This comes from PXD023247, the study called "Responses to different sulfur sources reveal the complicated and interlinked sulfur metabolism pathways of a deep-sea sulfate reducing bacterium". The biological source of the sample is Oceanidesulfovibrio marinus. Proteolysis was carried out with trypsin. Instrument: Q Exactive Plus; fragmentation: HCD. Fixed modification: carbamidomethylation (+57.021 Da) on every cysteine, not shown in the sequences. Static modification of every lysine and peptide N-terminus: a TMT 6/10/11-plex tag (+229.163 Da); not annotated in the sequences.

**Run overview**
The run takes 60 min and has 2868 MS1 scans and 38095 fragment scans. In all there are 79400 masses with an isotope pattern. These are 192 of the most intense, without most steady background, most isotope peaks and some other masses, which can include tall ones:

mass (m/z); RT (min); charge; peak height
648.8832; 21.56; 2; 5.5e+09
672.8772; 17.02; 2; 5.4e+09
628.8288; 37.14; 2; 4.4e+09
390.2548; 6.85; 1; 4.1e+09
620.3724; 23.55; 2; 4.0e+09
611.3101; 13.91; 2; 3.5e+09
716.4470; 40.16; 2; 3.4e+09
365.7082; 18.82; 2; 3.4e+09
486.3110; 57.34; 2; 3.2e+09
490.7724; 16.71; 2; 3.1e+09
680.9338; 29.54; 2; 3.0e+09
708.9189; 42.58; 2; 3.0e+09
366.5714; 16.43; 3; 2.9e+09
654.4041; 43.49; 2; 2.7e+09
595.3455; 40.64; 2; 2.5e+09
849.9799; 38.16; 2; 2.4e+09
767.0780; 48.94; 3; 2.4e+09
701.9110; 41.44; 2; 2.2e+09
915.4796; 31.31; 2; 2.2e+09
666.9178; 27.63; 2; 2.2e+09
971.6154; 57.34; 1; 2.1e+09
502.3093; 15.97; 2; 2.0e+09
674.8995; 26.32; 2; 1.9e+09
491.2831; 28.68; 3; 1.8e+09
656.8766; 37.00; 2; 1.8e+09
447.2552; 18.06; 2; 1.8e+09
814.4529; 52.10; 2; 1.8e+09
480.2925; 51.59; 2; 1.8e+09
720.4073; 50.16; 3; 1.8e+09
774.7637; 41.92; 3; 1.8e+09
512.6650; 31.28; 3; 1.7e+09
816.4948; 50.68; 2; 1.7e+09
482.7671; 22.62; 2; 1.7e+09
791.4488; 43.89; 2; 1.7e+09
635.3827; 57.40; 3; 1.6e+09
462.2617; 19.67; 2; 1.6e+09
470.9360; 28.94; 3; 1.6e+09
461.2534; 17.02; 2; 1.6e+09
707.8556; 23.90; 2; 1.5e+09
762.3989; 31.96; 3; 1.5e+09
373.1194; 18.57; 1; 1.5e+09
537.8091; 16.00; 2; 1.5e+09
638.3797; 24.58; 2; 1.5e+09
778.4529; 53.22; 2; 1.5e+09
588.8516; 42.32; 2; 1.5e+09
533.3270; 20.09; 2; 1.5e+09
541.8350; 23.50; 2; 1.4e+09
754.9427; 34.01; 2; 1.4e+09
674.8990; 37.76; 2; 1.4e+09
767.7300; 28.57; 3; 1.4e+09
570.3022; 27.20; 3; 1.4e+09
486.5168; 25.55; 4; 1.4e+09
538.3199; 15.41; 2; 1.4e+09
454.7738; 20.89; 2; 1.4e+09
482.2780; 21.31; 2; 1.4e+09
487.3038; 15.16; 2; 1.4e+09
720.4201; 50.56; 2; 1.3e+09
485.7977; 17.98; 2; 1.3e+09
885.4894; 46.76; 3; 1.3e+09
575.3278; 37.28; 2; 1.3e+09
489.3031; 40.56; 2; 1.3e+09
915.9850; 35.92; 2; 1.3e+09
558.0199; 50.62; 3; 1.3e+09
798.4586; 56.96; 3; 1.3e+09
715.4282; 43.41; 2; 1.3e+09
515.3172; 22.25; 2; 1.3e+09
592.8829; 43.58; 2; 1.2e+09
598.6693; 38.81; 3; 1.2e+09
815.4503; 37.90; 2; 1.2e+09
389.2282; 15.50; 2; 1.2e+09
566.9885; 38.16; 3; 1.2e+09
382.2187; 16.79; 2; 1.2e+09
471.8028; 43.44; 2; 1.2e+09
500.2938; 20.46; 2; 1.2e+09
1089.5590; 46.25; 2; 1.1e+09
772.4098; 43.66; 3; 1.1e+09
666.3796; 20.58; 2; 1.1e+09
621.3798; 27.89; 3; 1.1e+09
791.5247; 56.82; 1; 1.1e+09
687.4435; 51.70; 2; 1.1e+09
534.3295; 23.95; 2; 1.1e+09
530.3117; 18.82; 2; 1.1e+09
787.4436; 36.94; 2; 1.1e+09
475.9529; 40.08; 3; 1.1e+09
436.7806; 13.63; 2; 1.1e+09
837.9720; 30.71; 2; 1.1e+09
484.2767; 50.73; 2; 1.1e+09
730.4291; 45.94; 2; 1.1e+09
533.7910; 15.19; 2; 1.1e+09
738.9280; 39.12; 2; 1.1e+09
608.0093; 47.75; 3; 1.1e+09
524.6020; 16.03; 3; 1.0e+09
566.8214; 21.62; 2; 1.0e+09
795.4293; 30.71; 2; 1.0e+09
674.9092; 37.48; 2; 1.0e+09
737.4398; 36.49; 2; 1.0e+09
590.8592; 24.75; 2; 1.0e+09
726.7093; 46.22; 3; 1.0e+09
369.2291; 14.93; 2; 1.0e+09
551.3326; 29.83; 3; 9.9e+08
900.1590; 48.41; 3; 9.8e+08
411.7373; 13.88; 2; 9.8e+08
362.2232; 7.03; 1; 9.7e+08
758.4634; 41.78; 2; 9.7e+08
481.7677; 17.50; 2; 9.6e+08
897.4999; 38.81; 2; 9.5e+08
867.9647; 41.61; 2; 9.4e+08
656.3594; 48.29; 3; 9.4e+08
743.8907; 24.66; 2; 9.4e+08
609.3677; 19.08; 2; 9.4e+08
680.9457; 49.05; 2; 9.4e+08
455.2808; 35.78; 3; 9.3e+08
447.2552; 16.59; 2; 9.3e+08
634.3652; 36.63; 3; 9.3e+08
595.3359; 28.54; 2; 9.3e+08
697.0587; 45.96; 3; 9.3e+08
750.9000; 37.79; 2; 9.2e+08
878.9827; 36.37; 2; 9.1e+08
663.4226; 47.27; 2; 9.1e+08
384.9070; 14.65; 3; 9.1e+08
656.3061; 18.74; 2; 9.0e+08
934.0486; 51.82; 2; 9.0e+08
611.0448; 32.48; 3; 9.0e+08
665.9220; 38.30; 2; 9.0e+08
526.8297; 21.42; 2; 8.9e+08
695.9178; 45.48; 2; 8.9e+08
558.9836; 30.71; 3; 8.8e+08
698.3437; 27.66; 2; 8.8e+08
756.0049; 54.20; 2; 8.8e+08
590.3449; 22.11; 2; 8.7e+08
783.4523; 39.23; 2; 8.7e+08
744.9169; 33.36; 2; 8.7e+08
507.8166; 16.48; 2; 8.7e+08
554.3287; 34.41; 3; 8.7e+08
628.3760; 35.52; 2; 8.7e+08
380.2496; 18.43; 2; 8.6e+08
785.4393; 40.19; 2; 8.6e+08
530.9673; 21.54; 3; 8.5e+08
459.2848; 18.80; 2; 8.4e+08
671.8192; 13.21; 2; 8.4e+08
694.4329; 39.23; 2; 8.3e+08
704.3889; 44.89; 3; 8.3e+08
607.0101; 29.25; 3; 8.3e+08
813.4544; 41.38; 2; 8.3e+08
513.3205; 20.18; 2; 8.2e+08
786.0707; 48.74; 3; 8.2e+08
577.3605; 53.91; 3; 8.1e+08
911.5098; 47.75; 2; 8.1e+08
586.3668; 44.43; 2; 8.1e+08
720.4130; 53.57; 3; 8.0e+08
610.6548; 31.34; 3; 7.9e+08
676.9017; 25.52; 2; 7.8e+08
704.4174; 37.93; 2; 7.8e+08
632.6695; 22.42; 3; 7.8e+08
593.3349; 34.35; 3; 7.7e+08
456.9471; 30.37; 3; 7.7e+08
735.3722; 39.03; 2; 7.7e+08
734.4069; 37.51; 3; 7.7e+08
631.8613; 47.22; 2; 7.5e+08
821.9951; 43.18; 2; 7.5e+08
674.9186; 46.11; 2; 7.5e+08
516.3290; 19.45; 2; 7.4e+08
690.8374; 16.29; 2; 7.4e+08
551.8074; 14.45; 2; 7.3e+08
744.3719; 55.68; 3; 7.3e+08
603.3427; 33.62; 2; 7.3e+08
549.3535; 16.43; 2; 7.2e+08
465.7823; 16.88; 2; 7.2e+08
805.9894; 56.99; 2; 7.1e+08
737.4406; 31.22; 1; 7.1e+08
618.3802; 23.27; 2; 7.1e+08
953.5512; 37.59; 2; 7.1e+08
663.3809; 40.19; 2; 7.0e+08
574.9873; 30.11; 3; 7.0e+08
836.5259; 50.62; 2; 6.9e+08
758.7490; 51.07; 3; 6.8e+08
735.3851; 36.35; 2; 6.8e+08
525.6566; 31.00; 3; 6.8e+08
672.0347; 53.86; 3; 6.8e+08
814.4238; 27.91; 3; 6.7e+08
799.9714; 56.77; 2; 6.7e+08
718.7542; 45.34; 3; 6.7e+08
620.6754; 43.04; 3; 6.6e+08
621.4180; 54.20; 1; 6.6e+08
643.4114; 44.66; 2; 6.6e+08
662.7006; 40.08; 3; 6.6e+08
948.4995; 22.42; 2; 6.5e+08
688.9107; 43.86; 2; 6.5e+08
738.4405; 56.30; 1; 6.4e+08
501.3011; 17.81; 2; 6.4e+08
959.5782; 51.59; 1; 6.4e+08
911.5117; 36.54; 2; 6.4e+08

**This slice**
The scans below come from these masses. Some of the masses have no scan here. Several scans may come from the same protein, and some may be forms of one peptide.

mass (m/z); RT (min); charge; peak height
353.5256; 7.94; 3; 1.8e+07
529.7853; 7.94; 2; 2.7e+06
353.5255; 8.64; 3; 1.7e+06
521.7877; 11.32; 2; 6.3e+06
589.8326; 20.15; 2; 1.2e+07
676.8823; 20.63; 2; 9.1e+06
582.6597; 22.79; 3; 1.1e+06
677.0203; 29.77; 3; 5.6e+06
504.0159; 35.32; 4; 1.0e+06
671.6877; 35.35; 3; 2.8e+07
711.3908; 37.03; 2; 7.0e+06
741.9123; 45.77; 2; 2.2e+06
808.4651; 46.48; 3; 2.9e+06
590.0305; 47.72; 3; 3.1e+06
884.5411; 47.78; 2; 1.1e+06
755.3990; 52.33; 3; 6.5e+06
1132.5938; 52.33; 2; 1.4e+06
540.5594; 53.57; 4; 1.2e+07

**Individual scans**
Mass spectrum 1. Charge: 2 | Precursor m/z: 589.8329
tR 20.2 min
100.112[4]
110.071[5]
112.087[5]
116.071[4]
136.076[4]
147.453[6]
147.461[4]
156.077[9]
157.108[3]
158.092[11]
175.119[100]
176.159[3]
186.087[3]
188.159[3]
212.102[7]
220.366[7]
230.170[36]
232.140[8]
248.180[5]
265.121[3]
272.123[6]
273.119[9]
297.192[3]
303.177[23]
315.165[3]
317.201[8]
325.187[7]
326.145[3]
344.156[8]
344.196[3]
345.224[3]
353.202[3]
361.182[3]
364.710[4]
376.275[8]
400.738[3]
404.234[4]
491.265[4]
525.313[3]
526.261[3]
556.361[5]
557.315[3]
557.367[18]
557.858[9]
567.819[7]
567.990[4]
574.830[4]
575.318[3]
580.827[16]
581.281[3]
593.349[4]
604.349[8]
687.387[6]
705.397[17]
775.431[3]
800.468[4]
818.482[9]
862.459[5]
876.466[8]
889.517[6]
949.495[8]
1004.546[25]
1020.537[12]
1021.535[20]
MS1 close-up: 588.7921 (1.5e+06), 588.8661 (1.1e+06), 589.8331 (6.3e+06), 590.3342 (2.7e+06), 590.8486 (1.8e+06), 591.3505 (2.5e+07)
What each peak is: 175.119 = y1 | 230.170 = cleaved tag | 1004.546 = b8 | 705.397 = b5 | 580.827 = precursor-18^2 | 158.092 = y1-17 | 273.119 = y2-17 | 818.482 = b6 | 317.201 = b1 | 344.156 = y3-17 | 604.349 = b4 | 687.387 = b5-18 | 889.517 = b7 | 112.087 = imm. R-17 | 862.459 = y8 | 800.468 = b6-18 | 404.234 = b2 | 491.265 = b3 | 775.431 = y7 | 575.318 = y5 | 157.108 = y1-18 | 361.182 = y3
First choice: SSSLTIADR
ID confidence: almost certain, 99%
Next best: none
From: ABC transporter ATP-binding protein (DQK91_17990, A0A6P1ZBS9)

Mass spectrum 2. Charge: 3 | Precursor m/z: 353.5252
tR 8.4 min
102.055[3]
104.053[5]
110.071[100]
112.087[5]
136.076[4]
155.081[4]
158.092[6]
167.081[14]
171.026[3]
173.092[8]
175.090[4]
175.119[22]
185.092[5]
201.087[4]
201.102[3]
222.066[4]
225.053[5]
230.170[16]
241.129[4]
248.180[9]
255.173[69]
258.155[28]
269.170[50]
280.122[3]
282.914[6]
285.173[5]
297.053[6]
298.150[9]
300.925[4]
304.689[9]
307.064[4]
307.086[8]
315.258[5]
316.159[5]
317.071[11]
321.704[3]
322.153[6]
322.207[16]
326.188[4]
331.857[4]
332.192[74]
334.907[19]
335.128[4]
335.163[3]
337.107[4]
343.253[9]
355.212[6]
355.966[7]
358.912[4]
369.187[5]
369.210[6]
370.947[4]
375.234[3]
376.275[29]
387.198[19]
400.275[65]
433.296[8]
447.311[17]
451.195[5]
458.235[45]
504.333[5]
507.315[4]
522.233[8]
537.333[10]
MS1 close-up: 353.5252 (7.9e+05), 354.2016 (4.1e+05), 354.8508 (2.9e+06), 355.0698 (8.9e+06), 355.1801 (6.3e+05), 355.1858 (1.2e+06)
What each peak is: 110.071 = imm. H | 332.192 = precursor-64^3 | 400.275 = b2 | 269.170 = b3^2 | 458.235 = y4-64 | 258.155 = y2-64 | 175.119 = y1 | 387.198 = y3-64 | 230.170 = cleaved tag | 537.333 = b3 | 304.689 = b4^2 | 343.253 = b1 | 522.233 = y4 | 369.210 = b5^2 | 322.153 = y2 | 158.092 = y1-17 | 104.053 = imm. M | 451.195 = y3 | 112.087 = imm. R-17 | 315.258 = a1 | 102.055 = imm. E
First choice: IGHAEM(ox)R
ID confidence: almost certain, 99%
Next best: none
From: Uncharacterized protein (E8L03_10370, A0ABX6NFD8)

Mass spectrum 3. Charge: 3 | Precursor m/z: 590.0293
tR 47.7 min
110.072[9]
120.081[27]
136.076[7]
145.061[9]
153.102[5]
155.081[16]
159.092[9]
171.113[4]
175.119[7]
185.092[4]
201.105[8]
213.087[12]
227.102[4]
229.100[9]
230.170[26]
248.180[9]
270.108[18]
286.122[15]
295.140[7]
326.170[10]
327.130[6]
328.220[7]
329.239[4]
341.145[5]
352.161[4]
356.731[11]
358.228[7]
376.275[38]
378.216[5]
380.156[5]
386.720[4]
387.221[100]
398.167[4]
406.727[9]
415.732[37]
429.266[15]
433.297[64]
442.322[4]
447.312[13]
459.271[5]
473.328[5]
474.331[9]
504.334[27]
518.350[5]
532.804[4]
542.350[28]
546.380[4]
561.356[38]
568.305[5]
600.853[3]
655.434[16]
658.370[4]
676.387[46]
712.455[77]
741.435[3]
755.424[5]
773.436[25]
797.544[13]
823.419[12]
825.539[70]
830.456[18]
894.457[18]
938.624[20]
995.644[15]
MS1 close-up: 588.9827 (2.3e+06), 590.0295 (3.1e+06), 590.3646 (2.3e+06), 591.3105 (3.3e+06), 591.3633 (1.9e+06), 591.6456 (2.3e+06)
What each peak is: 387.221 = y6^2 | 712.455 = b5 | 825.539 = b6 | 433.297 = y2 | 676.387 = y5 | 561.356 = y4 | 376.275 = y1 | 415.732 = y7^2 | 542.350 = b3 | 504.334 = y3 | 230.170 = cleaved tag | 773.436 = y6 | 938.624 = b7 | 270.108 = int(GPN(deam)) | 830.456 = y7 | 655.434 = b4 | 155.081 = int(GP) | 995.644 = b8 | 429.266 = b2 | 797.544 = a6 | 213.087 = int(PN(deam)) | 358.228 = b1 | 327.130 = int(GPN(deam)G) | 341.145 = int(PN(deam)GA) | 398.167 = int(PN(deam)GAG) | 171.113 = int(LG) | 185.092 = int(PN(deam)-28)
First choice: QAILGLIGPN(deam)GAGK
ID confidence: almost certain, 99%
Next best: none
From: ABC transporter ATP-binding protein (DQK91_17990, A0A6P1ZBS9)

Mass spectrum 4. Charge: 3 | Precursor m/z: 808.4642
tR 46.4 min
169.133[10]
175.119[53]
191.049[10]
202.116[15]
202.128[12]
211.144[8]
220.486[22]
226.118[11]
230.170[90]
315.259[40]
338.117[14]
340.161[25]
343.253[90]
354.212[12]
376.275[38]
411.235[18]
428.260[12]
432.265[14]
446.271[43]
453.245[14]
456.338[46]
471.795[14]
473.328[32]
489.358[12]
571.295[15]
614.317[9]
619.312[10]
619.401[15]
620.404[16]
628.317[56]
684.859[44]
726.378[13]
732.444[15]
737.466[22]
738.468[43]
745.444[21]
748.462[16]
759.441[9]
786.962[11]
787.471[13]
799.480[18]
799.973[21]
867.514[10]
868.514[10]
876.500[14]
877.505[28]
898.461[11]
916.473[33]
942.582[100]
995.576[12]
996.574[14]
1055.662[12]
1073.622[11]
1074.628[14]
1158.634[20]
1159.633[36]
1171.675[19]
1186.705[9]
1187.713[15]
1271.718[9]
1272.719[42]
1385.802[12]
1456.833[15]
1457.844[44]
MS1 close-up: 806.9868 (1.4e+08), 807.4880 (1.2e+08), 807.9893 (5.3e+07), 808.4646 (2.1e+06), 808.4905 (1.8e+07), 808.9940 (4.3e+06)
What each peak is: 942.582 = y6 | 230.170 = cleaved tag | 628.317 = b9^2 | 684.859 = b10^2 | 376.275 = y1 | 916.473 = b6 | 340.161 = int(PQN) | 745.444 = y11-18^2 | 732.444 = y4 | 571.295 = b8^2 | 471.795 = y6^2 | 453.245 = int(PQNI) | 489.358 = y2 | 1055.662 = y7 | 898.461 = b6-18 | 619.312 = b9-18^2
First choice: YHDLGTPQNIIPLNELK
ID confidence: almost certain, 99%
Next best: none
From: Aldehyde ferredoxin oxidoreductase (E8L03_10410, A0ABX6NGH0)

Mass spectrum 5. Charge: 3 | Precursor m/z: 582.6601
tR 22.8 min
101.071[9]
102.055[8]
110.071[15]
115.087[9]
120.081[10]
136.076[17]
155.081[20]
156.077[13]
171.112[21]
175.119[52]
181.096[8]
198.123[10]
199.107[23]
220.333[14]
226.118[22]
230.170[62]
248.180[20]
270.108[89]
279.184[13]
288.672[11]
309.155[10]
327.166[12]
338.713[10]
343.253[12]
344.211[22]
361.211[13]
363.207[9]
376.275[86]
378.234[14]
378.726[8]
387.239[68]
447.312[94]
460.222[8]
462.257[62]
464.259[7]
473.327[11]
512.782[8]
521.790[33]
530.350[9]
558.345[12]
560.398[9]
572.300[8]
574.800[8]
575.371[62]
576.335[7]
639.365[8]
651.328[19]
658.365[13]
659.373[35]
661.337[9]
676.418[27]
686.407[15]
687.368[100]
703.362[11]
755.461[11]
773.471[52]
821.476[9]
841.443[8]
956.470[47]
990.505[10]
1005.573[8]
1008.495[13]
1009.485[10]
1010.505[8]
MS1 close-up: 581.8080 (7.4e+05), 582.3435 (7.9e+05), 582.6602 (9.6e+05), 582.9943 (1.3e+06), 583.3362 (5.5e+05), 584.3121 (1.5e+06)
What each peak is: none made
First choice: unidentified

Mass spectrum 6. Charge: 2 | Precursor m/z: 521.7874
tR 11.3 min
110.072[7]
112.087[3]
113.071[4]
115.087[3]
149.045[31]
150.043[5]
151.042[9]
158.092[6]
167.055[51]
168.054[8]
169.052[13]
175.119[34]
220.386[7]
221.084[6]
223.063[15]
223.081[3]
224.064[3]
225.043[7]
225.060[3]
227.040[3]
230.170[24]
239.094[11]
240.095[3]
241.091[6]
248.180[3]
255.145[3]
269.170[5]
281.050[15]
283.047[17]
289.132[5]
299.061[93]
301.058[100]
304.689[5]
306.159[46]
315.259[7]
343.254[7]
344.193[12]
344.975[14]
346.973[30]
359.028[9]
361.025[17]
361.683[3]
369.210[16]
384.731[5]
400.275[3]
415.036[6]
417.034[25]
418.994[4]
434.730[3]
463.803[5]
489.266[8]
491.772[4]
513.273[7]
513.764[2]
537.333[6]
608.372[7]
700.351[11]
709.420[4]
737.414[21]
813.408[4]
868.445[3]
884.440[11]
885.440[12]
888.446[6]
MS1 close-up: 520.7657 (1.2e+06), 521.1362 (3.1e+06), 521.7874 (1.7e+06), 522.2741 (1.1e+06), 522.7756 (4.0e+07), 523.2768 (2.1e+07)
Relative to scan 2, the neutral mass is about 15.99 Da lighter. Recurring here: scan 2's b1, b2, b3, b4^2, b5^2 and y1. Shifted by that mass: that scan's y2 to 306.159.
What each peak is: 306.159 = y2 | 175.119 = y1 | 230.170 = cleaved tag | 737.414 = b5 | 369.210 = b5^2 | 343.254 = b1 | 513.273 = precursor-17^2 | 315.259 = a1 | 608.372 = b4 | 110.072 = imm. H | 537.333 = b3 | 158.092 = y1-17 | 304.689 = b4^2 | 289.132 = y2-17 | 709.420 = a5 | 112.087 = imm. R-17 | 400.275 = b2 | 434.730 = b6^2
First choice: IGHAEMR
ID confidence: almost certain, 99%
Next best: none
From: Uncharacterized protein (E8L03_10370, A0ABX6NFD8)

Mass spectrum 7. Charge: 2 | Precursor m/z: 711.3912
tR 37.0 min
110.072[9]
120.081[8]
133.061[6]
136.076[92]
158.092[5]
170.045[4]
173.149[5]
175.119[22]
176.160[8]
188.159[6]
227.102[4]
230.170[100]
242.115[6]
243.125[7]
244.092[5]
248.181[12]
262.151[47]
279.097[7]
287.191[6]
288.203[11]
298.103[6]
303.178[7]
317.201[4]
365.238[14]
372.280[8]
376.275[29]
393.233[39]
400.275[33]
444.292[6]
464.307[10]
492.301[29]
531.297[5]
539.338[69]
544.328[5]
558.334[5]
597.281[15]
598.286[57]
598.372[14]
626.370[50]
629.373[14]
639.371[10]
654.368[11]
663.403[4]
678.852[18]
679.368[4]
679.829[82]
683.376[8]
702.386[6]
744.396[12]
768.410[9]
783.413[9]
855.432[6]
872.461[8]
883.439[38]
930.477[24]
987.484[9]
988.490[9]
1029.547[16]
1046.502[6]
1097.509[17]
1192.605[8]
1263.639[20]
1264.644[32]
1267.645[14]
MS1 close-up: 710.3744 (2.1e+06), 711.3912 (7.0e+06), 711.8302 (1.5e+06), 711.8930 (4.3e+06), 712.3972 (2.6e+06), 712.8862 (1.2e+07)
What each peak is: 230.170 = cleaved tag | 136.076 = imm. Y | 539.338 = y2 | 393.233 = b1 | 883.439 = b5 | 492.301 = b2 | 376.275 = y1 | 930.477 = y5 | 1029.547 = y6 | 365.238 = a1 | 654.368 = y3 | 639.371 = b3 | 464.307 = a2 | 768.410 = b4 | 783.413 = y4 | 120.081 = imm. F | 702.386 = precursor-18^2 | 1046.502 = b6
First choice: YVFEDYK
ID confidence: almost certain, 99%
Next best: none
From: histidine kinase (E8L03_08455, A0ABX6NEC5)

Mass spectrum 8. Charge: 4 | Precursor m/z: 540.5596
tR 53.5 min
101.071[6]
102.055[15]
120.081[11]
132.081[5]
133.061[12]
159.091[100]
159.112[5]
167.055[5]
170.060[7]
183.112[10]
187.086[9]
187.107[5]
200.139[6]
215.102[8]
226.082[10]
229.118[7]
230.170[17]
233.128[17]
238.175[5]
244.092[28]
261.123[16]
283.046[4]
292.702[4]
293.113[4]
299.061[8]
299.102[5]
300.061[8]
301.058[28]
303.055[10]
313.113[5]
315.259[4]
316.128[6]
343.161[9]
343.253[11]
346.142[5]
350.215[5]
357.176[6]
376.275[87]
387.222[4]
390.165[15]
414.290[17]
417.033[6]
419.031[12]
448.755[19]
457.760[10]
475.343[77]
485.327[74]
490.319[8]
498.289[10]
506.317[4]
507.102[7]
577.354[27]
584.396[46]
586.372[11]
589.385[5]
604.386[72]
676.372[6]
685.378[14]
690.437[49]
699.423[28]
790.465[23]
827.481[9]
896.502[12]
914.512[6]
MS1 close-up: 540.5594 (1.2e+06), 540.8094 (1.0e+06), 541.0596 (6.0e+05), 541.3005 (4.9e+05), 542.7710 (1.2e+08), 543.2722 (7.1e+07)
What each peak is: none made
First choice: not identified

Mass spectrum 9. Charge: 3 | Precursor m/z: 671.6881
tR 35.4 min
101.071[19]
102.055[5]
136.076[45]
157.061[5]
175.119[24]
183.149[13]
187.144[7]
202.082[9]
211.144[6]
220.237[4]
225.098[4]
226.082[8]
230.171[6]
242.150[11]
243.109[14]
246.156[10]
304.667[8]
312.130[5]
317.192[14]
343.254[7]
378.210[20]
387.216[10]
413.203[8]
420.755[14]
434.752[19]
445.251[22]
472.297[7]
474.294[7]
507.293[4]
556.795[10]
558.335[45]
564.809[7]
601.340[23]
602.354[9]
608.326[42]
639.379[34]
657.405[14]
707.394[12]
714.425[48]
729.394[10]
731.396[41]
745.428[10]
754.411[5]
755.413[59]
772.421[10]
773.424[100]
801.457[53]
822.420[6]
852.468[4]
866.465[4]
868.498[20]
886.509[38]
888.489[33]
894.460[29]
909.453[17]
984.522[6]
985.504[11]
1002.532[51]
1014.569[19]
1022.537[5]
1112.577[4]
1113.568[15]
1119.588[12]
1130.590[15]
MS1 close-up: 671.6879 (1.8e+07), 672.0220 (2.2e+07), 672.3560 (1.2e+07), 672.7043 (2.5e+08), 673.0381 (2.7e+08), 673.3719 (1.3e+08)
What each peak is: 136.076 = imm. Y | 608.326 = y5 | 731.396 = b4 | 894.460 = b5 | 175.119 = y1 | 101.071 = imm. Q | 909.453 = y8 | 1119.588 = y10 | 707.394 = y6 | 602.354 = b3 | 413.203 = int(PLSD) | 304.667 = y5^2 | 343.254 = b1 | 474.294 = b2 | 230.171 = cleaved tag | 822.420 = y7 | 102.055 = imm. E | 1022.537 = y9 | 866.465 = a5
First choice: IMQEYPLSDVPQAHR
ID confidence: almost certain, 99%
Next best: none
From: Quinone oxidoreductase (E8L03_10245, A0ABX6NHS4)
Probable second peptide in the scan: LEELSYK (2+), giving 472.297 = b2 | 601.340 = b3 | 714.425 = b4 | 801.457 = b5 | 868.498 = y5

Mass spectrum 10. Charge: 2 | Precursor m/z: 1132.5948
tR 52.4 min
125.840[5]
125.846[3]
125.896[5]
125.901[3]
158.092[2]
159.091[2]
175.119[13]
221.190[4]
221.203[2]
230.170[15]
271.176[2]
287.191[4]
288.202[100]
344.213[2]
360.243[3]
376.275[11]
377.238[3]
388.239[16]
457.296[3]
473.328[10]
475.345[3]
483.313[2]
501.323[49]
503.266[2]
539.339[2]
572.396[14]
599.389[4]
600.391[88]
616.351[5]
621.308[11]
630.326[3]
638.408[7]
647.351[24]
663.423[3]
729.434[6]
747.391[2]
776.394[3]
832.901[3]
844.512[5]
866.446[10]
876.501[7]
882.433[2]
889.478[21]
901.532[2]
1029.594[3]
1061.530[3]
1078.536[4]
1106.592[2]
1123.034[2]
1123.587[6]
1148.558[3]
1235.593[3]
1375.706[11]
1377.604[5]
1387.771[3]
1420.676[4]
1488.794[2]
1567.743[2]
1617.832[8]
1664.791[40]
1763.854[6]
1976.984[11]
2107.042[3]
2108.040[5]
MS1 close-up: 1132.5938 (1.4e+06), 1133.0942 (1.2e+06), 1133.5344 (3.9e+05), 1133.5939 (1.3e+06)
What each peak is: 288.202 = y2 | 600.391 = b4 | 501.323 = b3 | 1664.791 = y15 | 647.351 = y5 | 889.478 = y7 | 388.239 = b2 | 230.170 = cleaved tag | 572.396 = a4 | 175.119 = y1 | 1375.706 = b12 | 1976.984 = b17 | 473.328 = a3 | 1617.832 = b14 | 1123.587 = precursor-18^2 | 1763.854 = y16 | 844.512 = b6 | 287.191 = b1 | 1420.676 = y13 | 360.243 = a2 | 1029.594 = b8 | 630.326 = y5-17 | 1235.593 = y11 | 776.394 = y6 | 1061.530 = y9 | 1148.558 = y10 | 832.901 = y15^2 | 483.313 = b3-18 | 271.176 = y2-17 | 1488.794 = b13 | 901.532 = b7 | 882.433 = y16^2 | 158.092 = y1-17 | 1567.743 = y14
First choice: GTIVPFGQSSGDIEPFDLR
ID confidence: almost certain, 99%
Next best: none
From: Quinone oxidoreductase (E8L03_10245, A0ABX6NHS4)

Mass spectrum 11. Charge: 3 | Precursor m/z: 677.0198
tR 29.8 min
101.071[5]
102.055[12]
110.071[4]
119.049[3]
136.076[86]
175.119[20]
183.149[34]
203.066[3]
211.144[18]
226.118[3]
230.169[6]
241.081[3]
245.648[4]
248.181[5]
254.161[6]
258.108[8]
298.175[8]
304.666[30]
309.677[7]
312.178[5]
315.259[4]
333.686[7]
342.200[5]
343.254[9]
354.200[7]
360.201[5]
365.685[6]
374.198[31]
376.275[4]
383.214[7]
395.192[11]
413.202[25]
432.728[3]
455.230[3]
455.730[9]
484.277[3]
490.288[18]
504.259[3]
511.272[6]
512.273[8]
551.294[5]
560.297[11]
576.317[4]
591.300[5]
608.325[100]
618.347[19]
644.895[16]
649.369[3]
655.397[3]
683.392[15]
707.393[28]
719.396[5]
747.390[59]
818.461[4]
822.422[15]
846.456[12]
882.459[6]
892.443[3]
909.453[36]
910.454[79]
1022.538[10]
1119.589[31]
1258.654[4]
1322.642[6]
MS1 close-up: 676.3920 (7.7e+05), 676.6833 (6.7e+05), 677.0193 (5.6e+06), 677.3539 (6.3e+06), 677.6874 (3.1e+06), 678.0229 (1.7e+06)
Relative to scan 9, the neutral mass is about 16.00 Da heavier. Shared peaks include scan 9's y1, y5, y5^2, y6, y7, y8, y9 and y10. Shifted by that mass: that scan's b2 to 490.288, b3 to 618.347, b4 to 747.390, b5 to 910.454.
What each peak is: 608.325 = y5 | 136.076 = imm. Y | 910.454 = b5 | 747.390 = b4 | 909.453 = y8 | 183.149 = int(PL-28) | 1119.589 = y10 | 304.666 = y5^2 | 707.393 = y6 | 413.202 = int(PLSD) | 175.119 = y1 | 618.347 = b3 | 211.144 = int(PL) | 490.288 = b2 | 683.392 = b4-64 | 822.422 = y7 | 102.055 = imm. E | 846.456 = b5-64 | 560.297 = y10^2 | 1022.538 = y9 | 343.254 = b1 | 298.175 = int(PLS) | 258.108 = int(QE) | 512.273 = int(PLSDV) | 383.214 = y3 | 354.200 = y6^2 | 230.169 = cleaved tag | 511.272 = y4 | 1322.642 = b9 | 882.459 = a5 | 101.071 = imm. Q | 551.294 = y10-18^2 | 591.300 = y5-17 | 312.178 = y2 | 719.396 = a4 | 1258.654 = b9-64 | 110.071 = imm. H | 315.259 = a1 | 455.230 = y8^2 | 226.118 = int(PQ) | 892.443 = b5-18 | 203.066 = int(SD)
First choice: IM(ox)QEYPLSDVPQAHR
ID confidence: almost certain, 99%
Next best: none
From: Quinone oxidoreductase (E8L03_10245, A0ABX6NHS4)

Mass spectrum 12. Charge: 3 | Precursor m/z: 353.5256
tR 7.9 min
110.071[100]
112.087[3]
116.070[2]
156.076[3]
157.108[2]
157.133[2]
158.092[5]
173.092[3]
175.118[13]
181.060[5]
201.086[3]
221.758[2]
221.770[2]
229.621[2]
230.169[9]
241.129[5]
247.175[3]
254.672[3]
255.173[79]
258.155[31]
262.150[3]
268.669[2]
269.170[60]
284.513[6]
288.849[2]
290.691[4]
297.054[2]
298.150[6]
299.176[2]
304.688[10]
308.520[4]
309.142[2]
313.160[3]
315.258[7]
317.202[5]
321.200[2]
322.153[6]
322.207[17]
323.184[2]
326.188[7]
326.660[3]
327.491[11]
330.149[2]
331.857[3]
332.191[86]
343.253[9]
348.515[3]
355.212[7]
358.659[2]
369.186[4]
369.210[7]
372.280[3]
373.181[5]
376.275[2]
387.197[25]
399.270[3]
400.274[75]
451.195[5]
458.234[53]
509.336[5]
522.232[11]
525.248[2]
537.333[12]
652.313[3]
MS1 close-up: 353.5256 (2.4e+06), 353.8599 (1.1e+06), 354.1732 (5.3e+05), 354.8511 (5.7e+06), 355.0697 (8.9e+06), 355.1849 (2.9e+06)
Same precursor as scan 2. The peaks in common include scan 2's b3, b3^2, b4^2, b5^2, y1, y2, y3 and y4.
What each peak is: 110.071 = imm. H | 332.191 = precursor-64^3 | 400.274 = b2 | 269.170 = b3^2 | 458.234 = y4-64 | 258.155 = y2-64 | 387.197 = y3-64 | 175.118 = y1 | 537.333 = b3 | 522.232 = y4 | 304.688 = b4^2 | 230.169 = cleaved tag | 343.253 = b1 | 369.210 = b5^2 | 315.258 = a1 | 298.150 = y5-64^2 | 322.153 = y2 | 451.195 = y3 | 158.092 = y1-17 | 509.336 = a3 | 112.087 = imm. R-17 | 201.086 = int(AE) | 326.660 = y6-64^2 | 372.280 = a2 | 652.313 = y6-64 | 173.092 = int(AE-28) | 330.149 = y5^2 | 358.659 = y6^2 | 157.108 = y1-18
First choice: IGHAEM(ox)R
ID confidence: almost certain, 99%
Next best: none
From: Uncharacterized protein (E8L03_10370, A0ABX6NFD8)

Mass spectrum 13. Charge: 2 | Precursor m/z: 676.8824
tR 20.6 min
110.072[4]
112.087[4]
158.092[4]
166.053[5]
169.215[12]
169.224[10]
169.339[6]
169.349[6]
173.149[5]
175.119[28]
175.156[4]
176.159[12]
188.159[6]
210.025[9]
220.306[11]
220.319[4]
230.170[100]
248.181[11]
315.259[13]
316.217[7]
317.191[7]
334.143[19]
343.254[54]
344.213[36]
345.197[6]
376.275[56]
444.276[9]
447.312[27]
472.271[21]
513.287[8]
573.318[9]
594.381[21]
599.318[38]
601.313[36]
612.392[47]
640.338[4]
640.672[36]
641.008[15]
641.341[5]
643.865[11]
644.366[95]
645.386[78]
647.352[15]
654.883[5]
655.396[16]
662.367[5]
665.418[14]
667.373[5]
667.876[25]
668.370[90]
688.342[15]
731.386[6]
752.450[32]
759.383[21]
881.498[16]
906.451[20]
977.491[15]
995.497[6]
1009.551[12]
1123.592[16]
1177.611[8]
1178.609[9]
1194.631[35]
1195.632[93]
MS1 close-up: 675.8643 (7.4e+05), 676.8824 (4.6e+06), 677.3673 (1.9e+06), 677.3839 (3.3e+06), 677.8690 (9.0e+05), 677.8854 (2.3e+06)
What each peak is: 230.170 = cleaved tag | 668.370 = precursor-17^2 | 376.275 = y1 | 601.313 = b3 | 344.213 = b1 | 752.450 = y5 | 447.312 = y2 | 667.876 = precursor-18^2 | 472.271 = b2 | 594.381 = y3 | 759.383 = b5 | 906.451 = b6 | 881.498 = y6 | 688.342 = b4 | 977.491 = b7 | 665.418 = y4 | 1009.551 = y7 | 573.318 = a3 | 444.276 = a2 | 316.217 = a1 | 731.386 = a5
First choice: NQESAFAK
ID confidence: almost certain, 99%
Next best: none
From: Uncharacterized protein (DQK91_00650, A0A6P1ZPL1)

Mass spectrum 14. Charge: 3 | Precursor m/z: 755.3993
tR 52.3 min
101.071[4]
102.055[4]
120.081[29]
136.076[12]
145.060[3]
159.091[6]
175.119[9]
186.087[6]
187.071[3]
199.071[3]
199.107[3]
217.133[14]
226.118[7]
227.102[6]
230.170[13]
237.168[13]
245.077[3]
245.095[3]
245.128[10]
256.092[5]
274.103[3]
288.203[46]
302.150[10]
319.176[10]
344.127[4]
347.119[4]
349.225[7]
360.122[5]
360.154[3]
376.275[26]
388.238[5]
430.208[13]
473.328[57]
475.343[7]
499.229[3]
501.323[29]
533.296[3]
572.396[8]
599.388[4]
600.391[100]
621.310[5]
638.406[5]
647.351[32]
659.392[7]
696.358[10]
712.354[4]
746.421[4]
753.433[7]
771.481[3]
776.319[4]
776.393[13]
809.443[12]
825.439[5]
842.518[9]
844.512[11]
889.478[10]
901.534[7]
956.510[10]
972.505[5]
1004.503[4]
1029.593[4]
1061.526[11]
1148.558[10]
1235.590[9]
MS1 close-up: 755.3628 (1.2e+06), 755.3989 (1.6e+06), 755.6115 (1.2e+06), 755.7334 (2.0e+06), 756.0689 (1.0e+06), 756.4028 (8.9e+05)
The same neutral mass as scan 10, at another charge and at about the same time. Recurring here: scan 10's y1, y2, y5, y6, y7, y9, y10 and y11.
What each peak is: 600.391 = b4 | 473.328 = a3 | 288.203 = y2 | 647.351 = y5 | 120.081 = imm. F | 501.323 = b3 | 217.133 = int(PF-28) | 430.208 = int(PFGQ) | 230.170 = cleaved tag | 776.393 = y6 | 844.512 = b6 | 1061.526 = y9 | 1148.558 = y10 | 889.478 = y7 | 245.128 = int(PF) | 302.150 = int(PFG) | 175.119 = y1 | 1235.590 = y11 | 572.396 = a4 | 901.534 = b7 | 227.102 = int(EP) | 186.087 = int(GQ) | 388.238 = b2 | 1004.503 = y8 | 102.055 = imm. E | 347.119 = int(SSGD) | 101.071 = imm. Q | 1029.593 = b8 | 199.107 = int(EP-28) | 360.154 = int(PFD) | 145.060 = int(SG)
First choice: GTIVPFGQSSGDIEPFDLR
ID confidence: almost certain, 99%
Next best: none
From: Quinone oxidoreductase (E8L03_10245, A0ABX6NHS4)

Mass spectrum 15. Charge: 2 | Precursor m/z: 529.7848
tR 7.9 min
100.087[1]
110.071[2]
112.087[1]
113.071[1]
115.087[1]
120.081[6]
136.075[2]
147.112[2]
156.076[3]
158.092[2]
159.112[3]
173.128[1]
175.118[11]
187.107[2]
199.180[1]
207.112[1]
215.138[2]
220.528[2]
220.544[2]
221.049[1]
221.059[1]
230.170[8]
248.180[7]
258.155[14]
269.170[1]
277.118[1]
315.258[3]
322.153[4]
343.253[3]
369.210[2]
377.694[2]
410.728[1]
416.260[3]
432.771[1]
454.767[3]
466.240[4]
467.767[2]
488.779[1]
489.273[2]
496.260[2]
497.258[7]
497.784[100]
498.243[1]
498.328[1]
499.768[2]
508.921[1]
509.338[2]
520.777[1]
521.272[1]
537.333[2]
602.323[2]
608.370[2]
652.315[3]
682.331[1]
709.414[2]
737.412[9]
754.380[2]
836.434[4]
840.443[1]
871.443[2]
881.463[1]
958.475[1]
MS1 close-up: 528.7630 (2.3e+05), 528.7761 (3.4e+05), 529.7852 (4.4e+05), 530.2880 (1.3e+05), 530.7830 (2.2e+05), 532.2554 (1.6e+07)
The same neutral mass as scan 12, in a different charge state and at about the same time. Recurring here: that scan's b1, b3, b5^2, y1 and y2.
What each peak is: 497.784 = precursor-64^2 | 258.155 = y2-64 | 175.118 = y1 | 737.412 = b5 | 230.170 = cleaved tag | 322.153 = y2 | 315.258 = a1 | 652.315 = y6-64 | 343.253 = b1 | 110.071 = imm. H | 709.414 = a5 | 158.092 = y1-17 | 608.370 = b4 | 509.338 = a3 | 537.333 = b3 | 369.210 = b5^2 | 521.272 = precursor-17^2 | 112.087 = imm. R-17 | 520.777 = precursor-18^2
First choice: IGHAEM(ox)R
ID confidence: almost certain, 99%
Next best: none
From: Uncharacterized protein (E8L03_10370, A0ABX6NFD8)

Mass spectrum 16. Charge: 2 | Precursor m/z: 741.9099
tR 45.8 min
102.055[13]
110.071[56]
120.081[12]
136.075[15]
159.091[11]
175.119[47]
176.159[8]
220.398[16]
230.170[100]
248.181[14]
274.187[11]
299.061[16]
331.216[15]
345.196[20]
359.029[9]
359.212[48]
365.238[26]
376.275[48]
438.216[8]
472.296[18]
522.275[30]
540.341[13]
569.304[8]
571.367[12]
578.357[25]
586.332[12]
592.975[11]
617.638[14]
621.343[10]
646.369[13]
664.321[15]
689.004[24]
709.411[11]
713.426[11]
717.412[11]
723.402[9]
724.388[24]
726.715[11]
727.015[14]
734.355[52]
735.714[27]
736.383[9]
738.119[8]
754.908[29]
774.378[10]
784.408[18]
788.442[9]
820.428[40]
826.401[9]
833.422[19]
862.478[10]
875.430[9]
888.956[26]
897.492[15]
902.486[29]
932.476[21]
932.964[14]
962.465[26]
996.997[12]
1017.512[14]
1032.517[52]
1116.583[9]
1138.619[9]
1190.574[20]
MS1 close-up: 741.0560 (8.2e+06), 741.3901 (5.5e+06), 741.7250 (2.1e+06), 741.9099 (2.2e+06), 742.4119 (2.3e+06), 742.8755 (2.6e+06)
What each peak is: 230.170 = cleaved tag | 175.119 = y1 | 345.196 = b1 | 784.408 = b4 | 136.075 = imm. Y | 897.492 = b5 | 586.332 = y6 | 862.478 = y8 | 621.343 = b3 | 1138.619 = y10 | 569.304 = y6-17
First choice: DYLYIPLGGSR
ID confidence: highly likely, 90%
Next best: none
From: MBOAT family protein (DQK91_09135, A0A6P1ZJD3)

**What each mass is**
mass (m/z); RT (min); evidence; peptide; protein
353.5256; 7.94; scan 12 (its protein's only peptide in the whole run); IGHAEM(ox)R; Uncharacterized protein (A0ABX6NFD8) (rests on one peptide)
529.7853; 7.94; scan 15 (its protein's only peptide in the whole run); IGHAEM(ox)R; Uncharacterized protein (A0ABX6NFD8) (rests on one peptide)
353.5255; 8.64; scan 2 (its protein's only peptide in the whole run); IGHAEM(ox)R; Uncharacterized protein (A0ABX6NFD8) (rests on one peptide)
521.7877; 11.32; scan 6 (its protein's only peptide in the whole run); IGHAEMR; Uncharacterized protein (A0ABX6NFD8) (rests on one peptide)
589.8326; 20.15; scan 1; SSSLTIADR; ABC transporter ATP-binding protein (A0A6P1ZBS9)
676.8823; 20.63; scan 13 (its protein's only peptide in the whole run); NQESAFAK; Uncharacterized protein (A0A6P1ZPL1) (rests on one peptide)
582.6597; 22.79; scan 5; unlabelled; -
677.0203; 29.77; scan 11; IM(ox)QEYPLSDVPQAHR; Quinone oxidoreductase (A0ABX6NHS4)
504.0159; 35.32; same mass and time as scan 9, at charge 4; IMQEYPLSDVPQAHR; Quinone oxidoreductase (A0ABX6NHS4)
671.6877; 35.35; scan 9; IMQEYPLSDVPQAHR; Quinone oxidoreductase (A0ABX6NHS4)
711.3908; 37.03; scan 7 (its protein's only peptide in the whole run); YVFEDYK; histidine kinase (A0ABX6NEC5) (rests on one peptide)
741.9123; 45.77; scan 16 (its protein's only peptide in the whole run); DYLYIPLGGSR; MBOAT family protein (A0A6P1ZJD3) (rests on one peptide)
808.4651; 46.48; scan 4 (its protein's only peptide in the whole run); YHDLGTPQNIIPLNELK; Aldehyde ferredoxin oxidoreductase (A0ABX6NGH0) (rests on one peptide)
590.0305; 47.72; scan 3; QAILGLIGPN(deam)GAGK; ABC transporter ATP-binding protein (A0A6P1ZBS9)
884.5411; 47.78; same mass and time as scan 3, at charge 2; QAILGLIGPN(deam)GAGK; ABC transporter ATP-binding protein (A0A6P1ZBS9)
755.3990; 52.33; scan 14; GTIVPFGQSSGDIEPFDLR; Quinone oxidoreductase (A0ABX6NHS4)
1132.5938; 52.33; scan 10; GTIVPFGQSSGDIEPFDLR; Quinone oxidoreductase (A0ABX6NHS4)
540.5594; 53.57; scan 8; unlabelled; -

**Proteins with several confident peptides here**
- Scans 1 and 3: 2 peptides of ABC transporter ATP-binding protein (DQK91_17990, A0A6P1ZBS9). These scans cover residues 29-42 and 134-142 of its 241 residues.
- Scans 9, 10, 11 and 14: 2 peptides of Quinone oxidoreductase (E8L03_10245, A0ABX6NHS4). These scans cover residues 232-250 and 295-309 of its 324 residues.